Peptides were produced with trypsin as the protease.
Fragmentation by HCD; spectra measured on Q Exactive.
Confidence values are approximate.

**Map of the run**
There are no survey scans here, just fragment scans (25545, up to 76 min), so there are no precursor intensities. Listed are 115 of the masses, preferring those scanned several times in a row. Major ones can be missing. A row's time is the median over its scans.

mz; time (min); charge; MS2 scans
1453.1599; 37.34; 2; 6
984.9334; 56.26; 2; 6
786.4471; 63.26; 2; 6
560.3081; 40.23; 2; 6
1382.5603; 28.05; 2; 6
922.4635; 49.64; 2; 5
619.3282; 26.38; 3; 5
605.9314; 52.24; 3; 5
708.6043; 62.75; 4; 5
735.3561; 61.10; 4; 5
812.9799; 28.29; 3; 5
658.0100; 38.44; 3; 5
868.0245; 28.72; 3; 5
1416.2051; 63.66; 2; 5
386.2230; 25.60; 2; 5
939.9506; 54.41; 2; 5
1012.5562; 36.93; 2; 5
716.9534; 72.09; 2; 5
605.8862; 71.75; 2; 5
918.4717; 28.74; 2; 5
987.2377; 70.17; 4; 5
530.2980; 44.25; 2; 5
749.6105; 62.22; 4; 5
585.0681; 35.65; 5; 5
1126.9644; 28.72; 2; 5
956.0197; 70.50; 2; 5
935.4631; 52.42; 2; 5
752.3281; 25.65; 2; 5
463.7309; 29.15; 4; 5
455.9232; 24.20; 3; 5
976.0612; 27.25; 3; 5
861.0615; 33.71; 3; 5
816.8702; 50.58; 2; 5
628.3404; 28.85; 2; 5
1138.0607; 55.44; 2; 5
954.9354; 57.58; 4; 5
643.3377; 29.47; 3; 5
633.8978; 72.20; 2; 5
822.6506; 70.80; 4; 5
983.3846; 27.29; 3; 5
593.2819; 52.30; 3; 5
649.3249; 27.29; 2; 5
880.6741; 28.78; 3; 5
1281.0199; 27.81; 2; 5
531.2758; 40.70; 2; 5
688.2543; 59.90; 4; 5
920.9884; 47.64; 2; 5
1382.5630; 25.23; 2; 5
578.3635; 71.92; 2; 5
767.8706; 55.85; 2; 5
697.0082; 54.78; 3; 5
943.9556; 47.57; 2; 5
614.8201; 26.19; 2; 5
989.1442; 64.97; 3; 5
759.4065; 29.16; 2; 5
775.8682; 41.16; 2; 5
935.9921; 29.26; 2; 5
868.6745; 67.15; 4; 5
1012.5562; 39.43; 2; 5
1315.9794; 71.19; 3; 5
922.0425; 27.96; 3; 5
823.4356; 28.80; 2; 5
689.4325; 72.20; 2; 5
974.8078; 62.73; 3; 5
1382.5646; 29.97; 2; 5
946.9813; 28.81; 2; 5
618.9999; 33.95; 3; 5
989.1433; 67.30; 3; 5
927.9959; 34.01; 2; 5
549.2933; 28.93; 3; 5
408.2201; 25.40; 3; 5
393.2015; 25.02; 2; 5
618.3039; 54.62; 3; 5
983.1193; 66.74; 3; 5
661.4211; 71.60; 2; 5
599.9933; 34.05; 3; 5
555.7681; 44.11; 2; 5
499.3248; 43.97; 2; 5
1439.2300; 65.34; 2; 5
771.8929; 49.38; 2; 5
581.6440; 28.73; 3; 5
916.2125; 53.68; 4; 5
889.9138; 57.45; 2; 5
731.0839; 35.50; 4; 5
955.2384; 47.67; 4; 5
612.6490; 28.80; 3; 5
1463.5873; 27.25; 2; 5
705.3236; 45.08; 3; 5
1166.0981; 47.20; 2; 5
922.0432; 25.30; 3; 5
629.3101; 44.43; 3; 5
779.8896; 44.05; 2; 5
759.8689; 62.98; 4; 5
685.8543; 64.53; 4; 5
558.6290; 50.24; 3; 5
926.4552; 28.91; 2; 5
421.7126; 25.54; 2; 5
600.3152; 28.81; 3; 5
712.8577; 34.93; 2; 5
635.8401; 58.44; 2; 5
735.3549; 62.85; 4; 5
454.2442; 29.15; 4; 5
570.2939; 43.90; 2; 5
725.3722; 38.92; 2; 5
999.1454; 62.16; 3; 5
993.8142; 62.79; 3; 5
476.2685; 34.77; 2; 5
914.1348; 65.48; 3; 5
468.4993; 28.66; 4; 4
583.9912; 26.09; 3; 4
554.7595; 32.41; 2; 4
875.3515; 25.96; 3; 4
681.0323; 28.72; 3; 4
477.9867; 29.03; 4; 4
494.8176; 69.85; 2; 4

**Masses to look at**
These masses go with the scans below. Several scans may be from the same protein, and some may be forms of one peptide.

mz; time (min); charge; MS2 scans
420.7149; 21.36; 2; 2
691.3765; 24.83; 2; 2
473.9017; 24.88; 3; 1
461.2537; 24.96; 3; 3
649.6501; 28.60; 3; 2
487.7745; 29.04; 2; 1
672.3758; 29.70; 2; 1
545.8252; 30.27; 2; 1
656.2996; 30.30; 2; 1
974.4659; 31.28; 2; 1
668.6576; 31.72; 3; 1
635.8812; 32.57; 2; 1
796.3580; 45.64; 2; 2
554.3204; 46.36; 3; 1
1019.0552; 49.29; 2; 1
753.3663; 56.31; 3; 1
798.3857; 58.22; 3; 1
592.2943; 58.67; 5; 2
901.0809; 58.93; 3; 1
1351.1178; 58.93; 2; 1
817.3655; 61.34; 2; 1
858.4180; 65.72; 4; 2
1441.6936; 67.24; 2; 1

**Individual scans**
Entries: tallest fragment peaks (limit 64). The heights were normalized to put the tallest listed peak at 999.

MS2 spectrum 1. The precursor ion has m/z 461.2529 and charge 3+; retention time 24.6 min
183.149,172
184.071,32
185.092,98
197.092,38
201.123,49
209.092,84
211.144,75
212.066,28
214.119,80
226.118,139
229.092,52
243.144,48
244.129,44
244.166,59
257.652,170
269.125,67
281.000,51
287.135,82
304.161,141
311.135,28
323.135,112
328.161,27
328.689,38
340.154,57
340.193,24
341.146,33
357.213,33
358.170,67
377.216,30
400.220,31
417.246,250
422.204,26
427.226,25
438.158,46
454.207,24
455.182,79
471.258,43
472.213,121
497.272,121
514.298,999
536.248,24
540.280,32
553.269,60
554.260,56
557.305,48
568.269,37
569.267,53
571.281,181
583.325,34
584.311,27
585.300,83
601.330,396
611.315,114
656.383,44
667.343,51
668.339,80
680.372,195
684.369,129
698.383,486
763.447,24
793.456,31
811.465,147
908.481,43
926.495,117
Peptide: VNNKDLPSPIER (99%)
Ion assignments:
183.15,int. LP-CO
185.09,int. PS
197.09,b2-NH3
211.14,int. LP
214.12,b2
229.09,int. NN
243.14,int. NK
244.13,int. KD
257.65,y4++
287.14,y2-NH3
304.16,y2
311.14,b3-NH3
328.16,b3
357.21,int. KDL
358.17,int. NKD
400.22,y3-NH3
417.25,y3
471.26,int. NKDL
472.21,int. NNKD
497.27,y4-NH3
514.30,y4
553.27,b5-H2O
554.26,b5-NH3
571.28,b5
583.33,y5-H2O
601.33,y5
667.34,b6-NH3
680.37,y6-H2O
684.37,b6
698.38,y6
793.46,y7-H2O
811.47,y7
908.48,y8-H2O
926.50,y8

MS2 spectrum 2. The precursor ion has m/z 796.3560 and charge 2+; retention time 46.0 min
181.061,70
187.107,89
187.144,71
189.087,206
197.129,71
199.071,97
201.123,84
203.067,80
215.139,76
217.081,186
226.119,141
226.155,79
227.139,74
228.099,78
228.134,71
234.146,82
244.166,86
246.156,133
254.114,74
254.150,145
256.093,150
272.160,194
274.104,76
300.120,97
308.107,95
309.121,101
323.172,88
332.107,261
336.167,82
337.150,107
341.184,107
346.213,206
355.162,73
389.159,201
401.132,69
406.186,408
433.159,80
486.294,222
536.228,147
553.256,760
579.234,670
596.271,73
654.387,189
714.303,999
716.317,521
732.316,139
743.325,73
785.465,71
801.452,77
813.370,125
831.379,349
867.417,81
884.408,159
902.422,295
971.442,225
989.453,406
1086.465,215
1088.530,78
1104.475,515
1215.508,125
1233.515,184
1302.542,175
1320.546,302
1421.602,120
Peptide: SLASEDSAVYYC(cam)AR (99%)
Ion assignments:
201.12,b2
244.17,a3
246.16,y2
254.15,b3-H2O
256.09,int. DSA-H2O
272.16,b3
274.10,int. DSA
332.11,int. SED
341.18,b4-H2O
389.16,y3-NH3
406.19,y3
732.32,y5
743.33,b8-H2O
831.38,y6
902.42,y7
971.44,y8-H2O
989.45,y8
1086.47,y9-H2O
1104.48,y9
1215.51,y10-H2O
1233.52,y10
1302.54,y11-H2O
1320.55,y11

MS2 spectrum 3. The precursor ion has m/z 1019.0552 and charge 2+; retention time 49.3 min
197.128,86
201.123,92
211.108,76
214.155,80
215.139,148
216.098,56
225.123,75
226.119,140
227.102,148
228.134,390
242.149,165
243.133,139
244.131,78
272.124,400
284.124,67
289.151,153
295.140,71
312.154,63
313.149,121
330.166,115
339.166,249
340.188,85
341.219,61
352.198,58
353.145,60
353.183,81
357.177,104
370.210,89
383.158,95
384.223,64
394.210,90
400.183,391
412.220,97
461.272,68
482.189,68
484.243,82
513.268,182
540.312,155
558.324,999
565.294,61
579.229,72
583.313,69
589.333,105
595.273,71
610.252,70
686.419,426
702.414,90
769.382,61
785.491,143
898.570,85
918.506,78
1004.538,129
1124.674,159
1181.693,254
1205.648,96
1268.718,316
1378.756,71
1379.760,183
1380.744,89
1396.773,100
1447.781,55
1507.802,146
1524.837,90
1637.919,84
Peptide: (ac)-EVQLQESGPELVKPGASVK (90%)
Ion assignments:
216.10,int. GAS
226.12,int. PGA
243.13,a2
284.12,int. GPE
313.15,int. PGAS
340.19,int. PEL
341.22,int. VQL
370.21,int. QLQ
412.22,int. PGASV
461.27,y5
540.31,y6-H2O
558.32,y6
686.42,y7
769.38,b6
785.49,y8
898.57,y9
1124.67,y11
1181.69,y12
1268.72,y13
1379.76,y14-H2O
1380.74,y14-NH3
1507.80,y15-H2O

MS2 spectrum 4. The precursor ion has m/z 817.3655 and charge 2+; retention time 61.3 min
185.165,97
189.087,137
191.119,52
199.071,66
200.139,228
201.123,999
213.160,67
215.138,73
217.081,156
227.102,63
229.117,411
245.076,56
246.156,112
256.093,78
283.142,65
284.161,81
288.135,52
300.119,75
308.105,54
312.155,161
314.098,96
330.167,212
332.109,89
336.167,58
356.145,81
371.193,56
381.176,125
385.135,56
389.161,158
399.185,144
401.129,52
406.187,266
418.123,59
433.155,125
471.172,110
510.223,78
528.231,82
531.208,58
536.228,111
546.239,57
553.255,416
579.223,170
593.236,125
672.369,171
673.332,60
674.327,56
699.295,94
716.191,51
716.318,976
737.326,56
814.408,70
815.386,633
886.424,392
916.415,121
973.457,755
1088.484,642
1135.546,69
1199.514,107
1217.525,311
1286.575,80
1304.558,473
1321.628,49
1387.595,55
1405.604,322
Peptide: S(fo)LTSEDSAVYFC(cam)AR (65%) / (fo)-SLTSEDSAVYFC(cam)AR (20%)
Ion assignments, taking the likeliest candidate:
189.09,int. TS
199.07,int. SE-H2O
201.12,a2
215.14,int. LT
217.08,int. SE
229.12,b2
245.08,int. ED
246.16,y2
308.11,int. FC(cam)
312.16,b3-H2O
314.10,int. SED-H2O
330.17,b3
332.11,int. SED
389.16,y3-NH3
399.19,b4-H2O
406.19,y3
433.16,int. TSED
471.17,int. YFC(cam)
528.23,b5-H2O
536.23,y4-NH3
546.24,b5
553.26,y4
699.30,y5-NH3
716.32,y5
815.39,y6
886.42,y7
973.46,y8
1088.48,y9
1199.51,y10-H2O
1217.53,y10
1304.56,y11
1387.60,y12-H2O
1405.60,y12

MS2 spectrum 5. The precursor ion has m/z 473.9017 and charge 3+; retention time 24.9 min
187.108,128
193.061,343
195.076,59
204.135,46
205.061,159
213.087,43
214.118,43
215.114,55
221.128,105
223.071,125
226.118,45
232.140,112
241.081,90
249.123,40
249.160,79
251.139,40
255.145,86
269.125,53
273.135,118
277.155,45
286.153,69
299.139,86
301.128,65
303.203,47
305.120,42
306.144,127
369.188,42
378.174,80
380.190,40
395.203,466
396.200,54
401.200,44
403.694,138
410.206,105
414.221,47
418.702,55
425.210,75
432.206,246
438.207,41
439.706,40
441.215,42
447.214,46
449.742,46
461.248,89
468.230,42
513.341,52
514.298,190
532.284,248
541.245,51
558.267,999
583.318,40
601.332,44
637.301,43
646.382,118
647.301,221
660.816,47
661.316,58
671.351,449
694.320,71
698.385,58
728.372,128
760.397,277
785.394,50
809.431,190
Peptide: VNNKDLPSPIER + a calcium ion in place of two protons (+37.947 Da) (site open) (40%) / something else (60%)
Ion assignments:
214.12,b2
286.15,y2-H2O
305.12,b5++
468.23,prec-NH3+++
514.30,y4
583.32,y5-H2O
601.33,y5
660.82,y11++
661.32,y11++ isotope
698.39,y6

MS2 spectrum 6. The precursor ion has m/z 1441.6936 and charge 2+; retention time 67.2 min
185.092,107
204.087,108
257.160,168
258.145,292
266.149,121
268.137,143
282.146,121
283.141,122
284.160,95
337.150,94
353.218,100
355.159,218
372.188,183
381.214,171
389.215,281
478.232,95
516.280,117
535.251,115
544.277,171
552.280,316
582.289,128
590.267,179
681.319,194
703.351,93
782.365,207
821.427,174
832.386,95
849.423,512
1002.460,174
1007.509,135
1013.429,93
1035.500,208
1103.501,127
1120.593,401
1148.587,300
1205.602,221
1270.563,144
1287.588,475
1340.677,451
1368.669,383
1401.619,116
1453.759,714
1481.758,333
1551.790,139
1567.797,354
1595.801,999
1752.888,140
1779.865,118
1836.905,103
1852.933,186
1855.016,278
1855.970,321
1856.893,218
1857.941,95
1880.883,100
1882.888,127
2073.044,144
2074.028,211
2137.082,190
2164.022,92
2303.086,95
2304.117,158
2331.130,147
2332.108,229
Peptide: (pyro)-QRPGQGLEWIGYINPSTGYTEYNQK (99%)
Ion assignments:
185.09,int. PS
257.16,y2-H2O
258.15,y2-NH3
268.14,b2
283.14,int. PGQ
372.19,y3-NH3
389.22,y3
535.25,y4-NH3
552.28,y4
582.29,int. PGQGLE
590.27,b6-NH3
681.32,y5
703.35,b7-NH3
782.37,y6
821.43,a8
832.39,b8-NH3
849.42,b8
1002.46,y8
1007.51,a9
1035.50,b9
1103.50,y9
1120.59,a10
1148.59,b10
1205.60,b11
1270.56,y11-NH3
1287.59,y11
1340.68,a12
1368.67,b12
1401.62,y12
1453.76,a13
1481.76,b13
1567.80,a14
1595.80,b14
1779.87,b16
2331.13,b21

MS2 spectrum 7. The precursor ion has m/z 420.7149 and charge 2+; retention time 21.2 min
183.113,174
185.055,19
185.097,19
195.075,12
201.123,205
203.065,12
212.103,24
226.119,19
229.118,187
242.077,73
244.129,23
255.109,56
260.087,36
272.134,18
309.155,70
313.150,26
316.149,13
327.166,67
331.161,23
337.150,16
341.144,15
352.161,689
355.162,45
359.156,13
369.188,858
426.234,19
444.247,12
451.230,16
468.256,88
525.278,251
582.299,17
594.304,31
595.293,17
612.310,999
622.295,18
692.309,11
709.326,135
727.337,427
Peptide: LDSGVPD(-h2o)R (85%) / something else (15%)
Ion assignments:
185.06,int. DS-H2O
195.08,int. PD(-h2o)
201.12,a2
203.07,int. DS
226.12,y4-NH3++
229.12,b2
242.08,int. DSG-H2O
244.13,int. SGV
255.11,y2-NH3
260.09,int. DSG
272.13,y2
316.15,b3
352.16,y3-NH3
355.16,b4-H2O
359.16,int. DSGV
369.19,y3
451.23,y4-NH3
468.26,y4
525.28,y5
594.30,y6-H2O
612.31,y6
709.33,y7-H2O
727.34,y7

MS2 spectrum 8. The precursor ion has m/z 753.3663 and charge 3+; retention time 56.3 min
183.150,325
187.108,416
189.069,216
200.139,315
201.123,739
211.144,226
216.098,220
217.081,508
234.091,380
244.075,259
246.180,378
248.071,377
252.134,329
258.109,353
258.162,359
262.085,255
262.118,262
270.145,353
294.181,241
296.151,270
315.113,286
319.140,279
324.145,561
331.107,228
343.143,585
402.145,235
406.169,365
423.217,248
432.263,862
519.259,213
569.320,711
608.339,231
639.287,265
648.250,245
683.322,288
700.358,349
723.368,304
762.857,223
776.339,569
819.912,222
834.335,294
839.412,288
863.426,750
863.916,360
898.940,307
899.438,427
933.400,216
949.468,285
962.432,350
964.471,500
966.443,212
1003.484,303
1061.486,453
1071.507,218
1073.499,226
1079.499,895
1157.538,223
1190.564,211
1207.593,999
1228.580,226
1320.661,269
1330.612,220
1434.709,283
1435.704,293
Peptide: LSC(cam)TASGFNIKDTYMHWVK (99%)
Ion assignments:
201.12,b2
216.10,int. ASG
217.08,int. DT
234.09,int. C(cam)T-CO
244.08,int. C(cam)T-H2O
246.18,y2
248.07,int. SC(cam)
262.09,int. C(cam)T
262.12,int. FN
296.15,int. HW-CO
319.14,int. GFN
324.15,int. HW
343.14,b3-H2O
406.17,int. SGFN
423.22,int. HWV
432.26,y3
569.32,y4
639.29,b12-NH3++
683.32,y5-NH3
700.36,y5
819.91,y13++
863.43,y6
898.94,y15++
899.44,y15++ isotope
949.47,y16++
964.47,y7
1061.49,y8-H2O
1079.50,y8
1190.56,y9-NH3
1207.59,y9
1320.66,y10
1434.71,y11
1435.70,y11 isotope

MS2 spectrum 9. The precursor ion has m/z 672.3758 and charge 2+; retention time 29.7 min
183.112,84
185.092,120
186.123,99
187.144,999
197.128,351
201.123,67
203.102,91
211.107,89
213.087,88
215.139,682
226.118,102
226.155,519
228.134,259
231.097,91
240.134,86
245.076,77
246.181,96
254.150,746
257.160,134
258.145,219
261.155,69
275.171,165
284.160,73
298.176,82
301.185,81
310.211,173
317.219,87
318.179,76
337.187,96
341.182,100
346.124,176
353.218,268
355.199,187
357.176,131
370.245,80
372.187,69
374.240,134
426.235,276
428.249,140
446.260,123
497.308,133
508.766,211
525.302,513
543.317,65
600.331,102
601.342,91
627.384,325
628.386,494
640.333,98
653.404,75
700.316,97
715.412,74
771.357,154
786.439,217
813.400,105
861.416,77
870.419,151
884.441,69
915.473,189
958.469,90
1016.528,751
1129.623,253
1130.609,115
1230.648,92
Peptide: ITITEDPKEAVK (99%)
Ion assignments:
187.14,a2
197.13,b2-H2O
215.14,b2
246.18,y2
310.21,b3-H2O
317.22,y3
337.19,int. PKE-H2O
341.18,int. DPK
346.12,int. TED
355.20,int. PKE
426.24,int. PKEA
428.25,y4-H2O
446.26,y4
508.77,y9++
525.30,int. PKEAV
653.40,y6-H2O
786.44,y7
915.47,y8
1016.53,y9
1129.62,y10
1230.65,y11

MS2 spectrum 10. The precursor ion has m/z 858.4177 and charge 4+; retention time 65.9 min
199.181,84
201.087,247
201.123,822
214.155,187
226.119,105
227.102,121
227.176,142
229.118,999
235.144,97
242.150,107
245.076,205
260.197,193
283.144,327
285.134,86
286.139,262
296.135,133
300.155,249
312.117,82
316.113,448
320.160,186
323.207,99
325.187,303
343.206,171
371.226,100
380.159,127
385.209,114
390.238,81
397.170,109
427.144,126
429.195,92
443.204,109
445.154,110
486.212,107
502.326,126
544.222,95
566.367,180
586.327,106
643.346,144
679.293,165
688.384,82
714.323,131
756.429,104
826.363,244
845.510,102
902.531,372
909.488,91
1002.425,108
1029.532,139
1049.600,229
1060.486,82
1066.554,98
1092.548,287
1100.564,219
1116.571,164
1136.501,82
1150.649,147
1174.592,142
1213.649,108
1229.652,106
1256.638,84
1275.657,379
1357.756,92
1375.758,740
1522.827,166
Peptide: VEAEDLGVYYC(cam)WQGTHFPQTFGGGTKLEIK (99%)
Ion assignments:
201.09,int. EA
201.12,a2
226.12,int. PQ
229.12,b2
245.08,int. ED
260.20,y2
285.13,int. HF
286.14,int. DLG
296.14,int. GTH
300.16,b3
316.11,int. AED
320.16,int. GVY
371.23,y3-H2O
385.21,int. DLGV
429.20,b4
443.20,int. GTHF
445.15,int. EAED
502.33,y4
544.22,b5
688.38,y13++
714.32,b7
845.51,y8
902.53,y9
909.49,y17++
1049.60,y10
1066.55,y19++
1150.65,y11
1357.76,y13-H2O
1375.76,y13
1522.83,y14
Another precursor seems to contribute: LLIYLASNLESGVPAR (2+, m/z 858.49): b2 227.18, y6 586.33, y10 1029.53, y11 1100.56, y12 1213.65

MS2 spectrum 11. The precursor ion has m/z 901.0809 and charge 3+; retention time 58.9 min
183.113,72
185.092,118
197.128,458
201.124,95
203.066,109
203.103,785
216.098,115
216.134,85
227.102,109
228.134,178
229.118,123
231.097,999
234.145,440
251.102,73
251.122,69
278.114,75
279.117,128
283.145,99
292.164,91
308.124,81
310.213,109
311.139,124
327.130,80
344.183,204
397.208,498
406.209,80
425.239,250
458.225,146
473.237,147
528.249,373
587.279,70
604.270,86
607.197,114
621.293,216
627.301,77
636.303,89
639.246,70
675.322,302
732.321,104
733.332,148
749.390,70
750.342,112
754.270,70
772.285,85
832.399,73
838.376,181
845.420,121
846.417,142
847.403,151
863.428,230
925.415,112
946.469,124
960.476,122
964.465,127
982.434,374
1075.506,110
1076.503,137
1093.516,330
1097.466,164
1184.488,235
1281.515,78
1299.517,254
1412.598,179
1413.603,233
Peptide: TELNYKNTEPVLDSDGSYFMYSK (99%)
Ion assignments:
197.13,int. PV
201.12,int. LD-CO
203.07,int. DS
203.10,a2
216.10,int. NT
216.13,y2-H2O
227.10,int. EP
228.13,int. LN
229.12,int. LD
231.10,b2
234.15,y2
251.10,int. SY
251.12,int. FM-CO
278.11,int. NY
279.12,int. FM
283.15,int. YF-CO
292.16,int. YK
308.12,int. GSY
310.21,int. PVL
311.14,int. YF
344.18,b3
397.21,y3
406.21,int. NYK
425.24,int. PVLD
458.23,b4
473.24,int. KNTE
528.25,y4
587.28,b10-NH3++
604.27,b5-NH3
621.29,b5
627.30,int. PVLDSD
675.32,y5
749.39,b6
838.38,y6
845.42,b7-H2O
863.43,b7
925.42,y7
946.47,b8-H2O
964.47,b8
982.43,y8
1075.51,b9-H2O
1076.50,b9-NH3
1093.52,b9
1097.47,y9
1184.49,y10
1281.52,y11-H2O
1299.52,y11
1412.60,y12
1413.60,y12 isotope

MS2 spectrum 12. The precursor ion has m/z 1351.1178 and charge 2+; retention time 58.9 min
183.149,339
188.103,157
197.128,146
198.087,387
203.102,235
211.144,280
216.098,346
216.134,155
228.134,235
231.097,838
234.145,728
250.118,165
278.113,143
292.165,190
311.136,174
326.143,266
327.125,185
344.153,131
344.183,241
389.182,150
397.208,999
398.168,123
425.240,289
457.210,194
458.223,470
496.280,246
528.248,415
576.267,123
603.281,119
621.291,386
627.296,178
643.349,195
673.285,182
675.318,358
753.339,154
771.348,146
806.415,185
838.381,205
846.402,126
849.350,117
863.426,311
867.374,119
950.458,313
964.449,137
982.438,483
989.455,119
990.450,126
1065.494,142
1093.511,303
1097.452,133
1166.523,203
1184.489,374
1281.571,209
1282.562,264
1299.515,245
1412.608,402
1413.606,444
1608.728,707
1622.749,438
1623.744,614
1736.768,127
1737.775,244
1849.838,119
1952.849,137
The same neutral mass as scan 11, at another charge and at about the same time. The peaks in common include that scan's y4, y5, y6, y8, y9, y10, y11 and y12.
Peptide: TELNYKNTEPVLDSDGSYFMYSK (99%)
Ion assignments:
188.10,int. NT-CO
197.13,int. PV
198.09,int. NT-H2O
203.10,a2
216.10,int. NT
216.13,y2-H2O
228.13,int. LN
231.10,b2
234.15,y2
250.12,int. NY-CO
278.11,int. NY
292.17,int. YK
344.18,b3
397.21,y3
398.17,int. SYF
425.24,int. PVLD
458.22,b4
528.25,y4
603.28,b5-H2O
621.29,b5
627.30,int. PVLDSD
675.32,y5
838.38,y6
846.40,b7-NH3
863.43,b7
982.44,y8
1093.51,b9
1097.45,y9
1184.49,y10
1299.52,y11
1412.61,y12
1413.61,y12 isotope
1608.73,y14
1737.78,y15
1952.85,y17

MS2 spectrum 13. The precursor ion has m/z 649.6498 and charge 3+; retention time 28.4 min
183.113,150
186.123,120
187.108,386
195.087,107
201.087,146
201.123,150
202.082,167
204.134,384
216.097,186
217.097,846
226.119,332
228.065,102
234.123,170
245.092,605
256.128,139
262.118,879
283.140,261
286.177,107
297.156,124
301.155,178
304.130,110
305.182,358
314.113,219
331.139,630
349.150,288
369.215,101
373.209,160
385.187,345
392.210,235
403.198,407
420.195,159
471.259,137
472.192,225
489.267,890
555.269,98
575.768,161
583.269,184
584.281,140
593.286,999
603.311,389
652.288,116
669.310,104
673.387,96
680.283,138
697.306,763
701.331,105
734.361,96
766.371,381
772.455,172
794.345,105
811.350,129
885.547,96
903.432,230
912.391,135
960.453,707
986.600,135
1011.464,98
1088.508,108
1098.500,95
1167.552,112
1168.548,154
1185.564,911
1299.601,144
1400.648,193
Peptide: FNSVVTNPQGHYNPSTGK (99%)
Ion assignments:
183.11,int. VT-H2O
186.12,y2-H2O
187.11,y2-NH3
195.09,int. GH
201.12,int. VT
202.08,int. NS
204.13,y2
216.10,int. TN
226.12,int. PQ
234.12,a2
245.09,b2-NH3
262.12,b2
283.14,int. PQG
286.18,int. SVV
305.18,y3
331.14,b3-H2O
349.15,b3
392.21,y4
420.20,int. PQGH
471.26,y5-H2O
472.19,int. GHYN
489.27,y5
584.28,y11-H2O++
593.29,y11++
603.31,y6
697.31,int. PQGHYN
766.37,y7
903.43,y8
960.45,y9
1088.51,y10
1167.55,y11-H2O
1168.55,y11-NH3
1185.56,y11
1299.60,y12
1400.65,y13

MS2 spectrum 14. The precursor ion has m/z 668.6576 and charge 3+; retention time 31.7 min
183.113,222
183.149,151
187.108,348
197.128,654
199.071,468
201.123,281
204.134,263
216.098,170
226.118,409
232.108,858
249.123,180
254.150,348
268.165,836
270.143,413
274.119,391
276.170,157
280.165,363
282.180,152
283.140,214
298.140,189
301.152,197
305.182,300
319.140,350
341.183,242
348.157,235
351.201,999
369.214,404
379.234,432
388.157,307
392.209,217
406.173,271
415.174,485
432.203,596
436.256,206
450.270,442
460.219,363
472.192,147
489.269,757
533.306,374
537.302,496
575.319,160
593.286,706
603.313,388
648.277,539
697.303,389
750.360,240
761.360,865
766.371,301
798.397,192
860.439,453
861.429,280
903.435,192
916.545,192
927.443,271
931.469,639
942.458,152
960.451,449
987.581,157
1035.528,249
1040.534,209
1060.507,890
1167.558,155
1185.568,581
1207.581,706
Relative to scan 13, the neutral mass is about 57.02 Da heavier. Recurring here: scan 13's y4, y5, y6, y7, y8, y9, y11 and y11++. Moved by the same mass: scan 13's b2 to 319.14, b3 to 406.17.
Peptide: (cam)-FNSVVTNPQGHYNPSTGK (75%) / something else (25%)
Ion assignments:
187.11,y2-NH3
204.13,y2
283.14,int. PQG
301.15,int. NSV
305.18,y3
319.14,b2
388.16,b3-H2O
392.21,y4
406.17,b3
415.17,int. HYN
472.19,int. GHYN
489.27,y5
593.29,y11++
603.31,y6
697.30,int. PQGHYN
750.36,y14++
766.37,y7
903.44,y8
942.46,y9-H2O
960.45,y9
1167.56,y11-H2O
1185.57,y11

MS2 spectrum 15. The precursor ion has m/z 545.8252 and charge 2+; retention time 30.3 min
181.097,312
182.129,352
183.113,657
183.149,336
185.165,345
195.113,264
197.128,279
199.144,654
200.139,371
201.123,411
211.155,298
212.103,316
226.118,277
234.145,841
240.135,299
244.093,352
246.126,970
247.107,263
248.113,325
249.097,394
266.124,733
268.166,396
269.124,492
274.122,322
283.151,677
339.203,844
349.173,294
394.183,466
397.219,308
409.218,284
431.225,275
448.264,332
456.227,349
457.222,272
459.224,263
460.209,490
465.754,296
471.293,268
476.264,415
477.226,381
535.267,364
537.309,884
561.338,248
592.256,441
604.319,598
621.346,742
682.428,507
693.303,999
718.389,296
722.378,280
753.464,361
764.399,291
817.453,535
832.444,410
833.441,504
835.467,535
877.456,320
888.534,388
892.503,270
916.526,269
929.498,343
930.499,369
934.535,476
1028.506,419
Peptide: RVLLAEAYR (99%)
Ion assignments:
409.22,y3
537.31,prec-NH3++
682.43,b6
722.38,y6
753.46,b7
817.45,y7-H2O
835.47,y7
888.53,a8
916.53,b8
934.54,y8

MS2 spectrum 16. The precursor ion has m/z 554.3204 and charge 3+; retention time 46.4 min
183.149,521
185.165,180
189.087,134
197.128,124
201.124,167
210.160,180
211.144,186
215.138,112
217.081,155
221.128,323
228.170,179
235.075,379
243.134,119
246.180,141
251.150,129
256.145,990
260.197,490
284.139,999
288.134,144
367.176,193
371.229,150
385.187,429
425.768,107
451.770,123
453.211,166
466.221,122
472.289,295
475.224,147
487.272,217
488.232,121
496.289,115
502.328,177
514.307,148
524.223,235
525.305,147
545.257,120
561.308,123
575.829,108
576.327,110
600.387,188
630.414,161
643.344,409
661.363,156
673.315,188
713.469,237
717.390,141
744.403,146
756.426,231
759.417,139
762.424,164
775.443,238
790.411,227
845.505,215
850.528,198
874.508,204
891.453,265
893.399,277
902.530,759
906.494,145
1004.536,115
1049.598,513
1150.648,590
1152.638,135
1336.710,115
Peptide: KVPWTFGGGTKLEIK (99%)
Ion assignments:
210.16,b2-H2O
211.14,b2-NH3
228.17,b2
260.20,y2
367.18,int. PWT-H2O
371.23,y3-H2O
385.19,int. PWT
451.77,y9++
502.33,y4
525.31,y10++
575.83,y11++
576.33,y11++ isotope
630.41,y5
713.47,y6-H2O
717.39,y13++
759.42,b6
845.51,y8
902.53,y9
1049.60,y10
1150.65,y11
1336.71,y12

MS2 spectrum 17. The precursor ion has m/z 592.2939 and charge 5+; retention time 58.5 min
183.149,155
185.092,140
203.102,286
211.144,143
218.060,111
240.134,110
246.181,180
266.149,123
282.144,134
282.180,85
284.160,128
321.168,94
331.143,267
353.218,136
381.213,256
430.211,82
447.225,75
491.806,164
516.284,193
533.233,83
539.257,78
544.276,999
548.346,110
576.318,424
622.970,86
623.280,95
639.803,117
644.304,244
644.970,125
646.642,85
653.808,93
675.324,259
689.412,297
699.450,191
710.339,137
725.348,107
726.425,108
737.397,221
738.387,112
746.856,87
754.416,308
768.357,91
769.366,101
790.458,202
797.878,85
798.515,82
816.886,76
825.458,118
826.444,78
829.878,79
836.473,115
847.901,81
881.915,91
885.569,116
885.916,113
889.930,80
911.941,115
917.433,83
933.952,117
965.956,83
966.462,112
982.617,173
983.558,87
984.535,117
Peptide: TTTAPSVYPLVPGC(cam)SDTSGSSVTLGC(cam)LVK isolated at M+3 (60%) / something else (40%)
Ion assignments:
185.09,b2-H2O
203.10,b2
246.18,y2
576.32,y5
689.41,y6
790.46,y7

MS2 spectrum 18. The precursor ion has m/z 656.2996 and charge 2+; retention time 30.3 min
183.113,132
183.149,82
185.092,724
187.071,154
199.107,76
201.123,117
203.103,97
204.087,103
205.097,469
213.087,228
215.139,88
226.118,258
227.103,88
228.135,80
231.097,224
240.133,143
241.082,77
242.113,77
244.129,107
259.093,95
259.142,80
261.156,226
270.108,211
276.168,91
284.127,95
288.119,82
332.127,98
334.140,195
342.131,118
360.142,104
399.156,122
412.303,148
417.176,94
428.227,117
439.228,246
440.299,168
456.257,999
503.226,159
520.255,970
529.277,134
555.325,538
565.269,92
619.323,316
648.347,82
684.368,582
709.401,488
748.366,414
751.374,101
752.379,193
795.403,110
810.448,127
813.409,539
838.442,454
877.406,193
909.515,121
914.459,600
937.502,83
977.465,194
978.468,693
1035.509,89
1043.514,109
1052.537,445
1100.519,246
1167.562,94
Peptide: FGETEEVPM(ox)TR (99%)
Ion assignments:
205.10,b2
259.14,y2-NH3
270.11,int. GET-H2O
276.17,y2
288.12,int. GET
334.14,b3
342.13,int. ETE-H2O
360.14,int. ETE
417.18,b4-H2O
456.26,y4-CH4SO
503.23,y4-NH3
520.26,y4
555.33,y5-CH4SO
619.32,y5
684.37,y6-CH4SO
748.37,y6
813.41,y7-CH4SO
877.41,y7
914.46,y8-CH4SO
1100.52,y10-CH4SO

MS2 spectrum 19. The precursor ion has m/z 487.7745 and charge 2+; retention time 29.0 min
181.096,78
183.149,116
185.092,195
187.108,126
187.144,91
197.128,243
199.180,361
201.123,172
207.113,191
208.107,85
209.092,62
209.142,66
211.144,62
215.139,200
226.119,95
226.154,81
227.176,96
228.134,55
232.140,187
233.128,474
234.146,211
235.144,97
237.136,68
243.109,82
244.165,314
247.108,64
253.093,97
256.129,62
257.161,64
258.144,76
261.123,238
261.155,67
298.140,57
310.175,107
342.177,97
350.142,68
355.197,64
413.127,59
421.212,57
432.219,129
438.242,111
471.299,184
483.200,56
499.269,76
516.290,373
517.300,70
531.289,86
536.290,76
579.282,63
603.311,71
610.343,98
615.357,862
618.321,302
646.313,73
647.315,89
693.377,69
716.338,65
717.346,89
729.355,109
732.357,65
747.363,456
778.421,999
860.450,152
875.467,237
Peptide: VPYVNQVR (99%)
Ion assignments:
197.13,b2
257.16,y2-NH3
342.18,int. VNQ
438.24,y7++
516.29,y4
615.36,y5
778.42,y6
875.47,y7

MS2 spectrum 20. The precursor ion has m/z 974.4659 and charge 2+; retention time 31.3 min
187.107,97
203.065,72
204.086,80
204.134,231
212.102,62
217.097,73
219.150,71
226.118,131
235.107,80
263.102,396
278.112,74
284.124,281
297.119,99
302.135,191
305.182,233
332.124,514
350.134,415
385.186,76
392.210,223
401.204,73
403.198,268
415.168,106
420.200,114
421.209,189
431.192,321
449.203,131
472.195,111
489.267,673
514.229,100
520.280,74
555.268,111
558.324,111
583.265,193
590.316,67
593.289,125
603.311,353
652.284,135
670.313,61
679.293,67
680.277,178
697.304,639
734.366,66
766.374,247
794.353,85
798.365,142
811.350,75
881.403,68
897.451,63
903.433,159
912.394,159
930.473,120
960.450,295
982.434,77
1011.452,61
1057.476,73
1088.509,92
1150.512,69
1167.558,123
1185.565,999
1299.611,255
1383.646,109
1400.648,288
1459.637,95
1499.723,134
Compared with scan 13, this peptide measures about 0.99 Da heavier. The peaks in common include scan 13's y7, y8, y9, y10, y11, y11++, y12 and y13. Shifted by that mass: scan 13's b2 to 263.10, b3 to 350.13.
Peptide: FN(deam)SVVTNPQGHYNPSTGK (95%)
Ion assignments:
187.11,y2-NH3
203.07,int. N(deam)S
204.13,y2
212.10,int. NP
226.12,int. PQ
235.11,a2
263.10,b2
278.11,int. YN
284.12,int. N(deam)SV-H2O
302.14,int. N(deam)SV
305.18,y3
332.12,b3-H2O
350.13,b3
392.21,y4
401.20,int. N(deam)SVV
420.20,int. PQGH
421.21,a4
431.19,b4-H2O
449.20,b4
472.20,int. GHYN
489.27,y5
583.27,b11-NH3++
593.29,y11++
603.31,y6
697.30,int. PQGHYN
766.37,y7
903.43,y8
960.45,y9
1088.51,y10
1167.56,y11-H2O
1185.57,y11
1299.61,y12
1400.65,y13
1499.72,y14

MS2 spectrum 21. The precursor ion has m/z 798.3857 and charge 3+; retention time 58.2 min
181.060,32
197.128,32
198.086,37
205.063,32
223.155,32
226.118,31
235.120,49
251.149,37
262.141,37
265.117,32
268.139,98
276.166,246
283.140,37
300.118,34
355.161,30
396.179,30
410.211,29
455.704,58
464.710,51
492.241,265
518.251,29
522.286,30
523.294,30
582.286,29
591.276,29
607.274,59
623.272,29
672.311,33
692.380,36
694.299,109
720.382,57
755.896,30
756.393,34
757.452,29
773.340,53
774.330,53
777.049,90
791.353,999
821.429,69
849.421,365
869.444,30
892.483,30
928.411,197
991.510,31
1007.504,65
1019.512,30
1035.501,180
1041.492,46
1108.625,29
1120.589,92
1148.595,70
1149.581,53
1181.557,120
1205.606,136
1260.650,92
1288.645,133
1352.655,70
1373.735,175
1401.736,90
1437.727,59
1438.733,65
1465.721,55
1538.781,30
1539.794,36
Peptide: (pyro)-QRPGQGLEWIGM(ox)IHPSDSETR (99%)
Ion assignments:
205.06,int. GM(ox)
223.16,int. IH-CO
235.12,int. HP
251.15,int. IH
268.14,b2
276.17,y2
283.14,int. PGQ
300.12,int. PSD
396.18,y7++
455.70,y8-H2O++
464.71,y8++
492.24,y4
518.25,b9++
582.29,int. PGQGLE
591.28,y11-CH4SO++
607.27,y5
623.27,y11++
692.38,a7
694.30,y6
720.38,b7
773.34,y7-H2O
774.33,y7-NH3
777.05,prec-CH4SO+++
791.35,y7
821.43,a8
849.42,b8
928.41,y8
1007.50,a9
1035.50,b9
1041.49,y9
1120.59,a10
1148.60,b10
1181.56,y11-CH4SO
1205.61,b11
1288.65,b12-CH4SO
1352.66,b12
1401.74,b13-CH4SO
1437.73,a13
1438.73,a13 isotope
1465.72,b13
1538.78,b14-CH4SO
1539.79,b14-CH4SO isotope

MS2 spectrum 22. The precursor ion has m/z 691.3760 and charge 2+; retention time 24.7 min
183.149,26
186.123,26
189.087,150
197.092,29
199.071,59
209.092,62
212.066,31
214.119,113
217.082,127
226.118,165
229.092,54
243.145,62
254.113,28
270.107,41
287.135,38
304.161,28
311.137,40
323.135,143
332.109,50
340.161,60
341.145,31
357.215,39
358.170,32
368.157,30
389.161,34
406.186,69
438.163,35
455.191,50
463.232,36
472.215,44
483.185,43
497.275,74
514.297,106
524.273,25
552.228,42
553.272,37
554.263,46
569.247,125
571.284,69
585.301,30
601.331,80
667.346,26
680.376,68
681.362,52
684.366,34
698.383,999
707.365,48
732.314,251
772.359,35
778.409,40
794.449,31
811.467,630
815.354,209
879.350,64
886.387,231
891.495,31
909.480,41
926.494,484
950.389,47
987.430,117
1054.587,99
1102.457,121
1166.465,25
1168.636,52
The same neutral mass as scan 1, in a different charge state and at about the same time. Recurring here: that scan's b5, b6, y2, y4, y5, y6, y7 and y8.
Peptide: VNNKDLPSPIER (99%)
Ion assignments:
186.12,a2
197.09,b2-NH3
214.12,b2
229.09,int. NN
243.15,int. NK
287.14,y2-NH3
304.16,y2
311.14,b3-NH3
357.22,int. KDL
358.17,int. NKD
472.22,int. NNKD
497.28,y4-NH3
514.30,y4
524.27,int. PSPIE
553.27,b5-H2O
571.28,b5
601.33,y5
667.35,b6-NH3
680.38,y6-H2O
681.36,y6-NH3
684.37,b6
698.38,y6
811.47,y7
926.49,y8
1054.59,y9
1168.64,y10

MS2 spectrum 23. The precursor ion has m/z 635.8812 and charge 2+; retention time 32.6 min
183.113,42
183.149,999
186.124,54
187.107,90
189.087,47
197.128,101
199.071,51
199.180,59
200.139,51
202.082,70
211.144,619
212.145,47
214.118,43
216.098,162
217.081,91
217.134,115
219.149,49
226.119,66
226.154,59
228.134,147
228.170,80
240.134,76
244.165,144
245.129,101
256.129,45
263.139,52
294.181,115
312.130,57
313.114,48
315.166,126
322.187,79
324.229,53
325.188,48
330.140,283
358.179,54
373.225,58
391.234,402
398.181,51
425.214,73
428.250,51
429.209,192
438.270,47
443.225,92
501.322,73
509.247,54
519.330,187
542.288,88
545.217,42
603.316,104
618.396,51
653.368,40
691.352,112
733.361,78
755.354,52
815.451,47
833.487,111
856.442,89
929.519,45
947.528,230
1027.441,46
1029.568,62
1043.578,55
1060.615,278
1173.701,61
Peptide: PIINSQVKPFK (99%)
Ion assignments:
183.15,a2
200.14,int. IN-CO
202.08,int. NS
211.14,b2
212.15,b2 isotope
216.10,int. SQ
217.13,int. PF-CO
226.15,int. KP
228.13,int. IN
228.17,int. VK
245.13,int. PF
294.18,y2
312.13,int. NSQ-H2O
315.17,int. INS
324.23,b3
330.14,int. NSQ
373.23,y3-H2O
391.23,y3
428.25,int. IINS
429.21,int. NSQV
438.27,b4
443.23,int. INSQ
501.32,y4-H2O
519.33,y4
618.40,y5
653.37,b6
833.49,y7
929.52,y8-H2O
947.53,y8
1043.58,y9-NH3
1060.62,y9
1173.70,y10

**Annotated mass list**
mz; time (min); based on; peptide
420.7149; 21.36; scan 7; LDSGVPD(-h2o)R
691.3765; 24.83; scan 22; VNNKDLPSPIER
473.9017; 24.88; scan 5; VNNKDLPSPIER with a calcium ion in place of two protons (+37.947 Da) (unlocalised) (only a guess)
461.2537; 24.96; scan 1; VNNKDLPSPIER
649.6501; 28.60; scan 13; FNSVVTNPQGHYNPSTGK
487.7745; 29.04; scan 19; VPYVNQVR
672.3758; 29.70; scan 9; ITITEDPKEAVK
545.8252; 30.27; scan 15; RVLLAEAYR
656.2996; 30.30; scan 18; FGETEEVPM(ox)TR
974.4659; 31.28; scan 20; FN(deam)SVVTNPQGHYNPSTGK
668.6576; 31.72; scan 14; (cam)-FNSVVTNPQGHYNPSTGK (uncertain)
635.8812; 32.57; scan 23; PIINSQVKPFK
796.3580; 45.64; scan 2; SLASEDSAVYYC(cam)AR
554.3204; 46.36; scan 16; KVPWTFGGGTKLEIK
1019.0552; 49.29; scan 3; (ac)-EVQLQESGPELVKPGASVK
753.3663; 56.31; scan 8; LSC(cam)TASGFNIKDTYMHWVK
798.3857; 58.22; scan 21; (pyro)-QRPGQGLEWIGM(ox)IHPSDSETR
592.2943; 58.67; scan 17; TTTAPSVYPLVPGC(cam)SDTSGSSVTLGC(cam)LVK isolated at M+3 (uncertain)
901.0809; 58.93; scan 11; TELNYKNTEPVLDSDGSYFMYSK
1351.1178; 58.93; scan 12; TELNYKNTEPVLDSDGSYFMYSK
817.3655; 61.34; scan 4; S(fo)LTSEDSAVYFC(cam)AR (site uncertain)
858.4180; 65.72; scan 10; VEAEDLGVYYC(cam)WQGTHFPQTFGGGTKLEIK
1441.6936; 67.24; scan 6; (pyro)-QRPGQGLEWIGYINPSTGYTEYNQK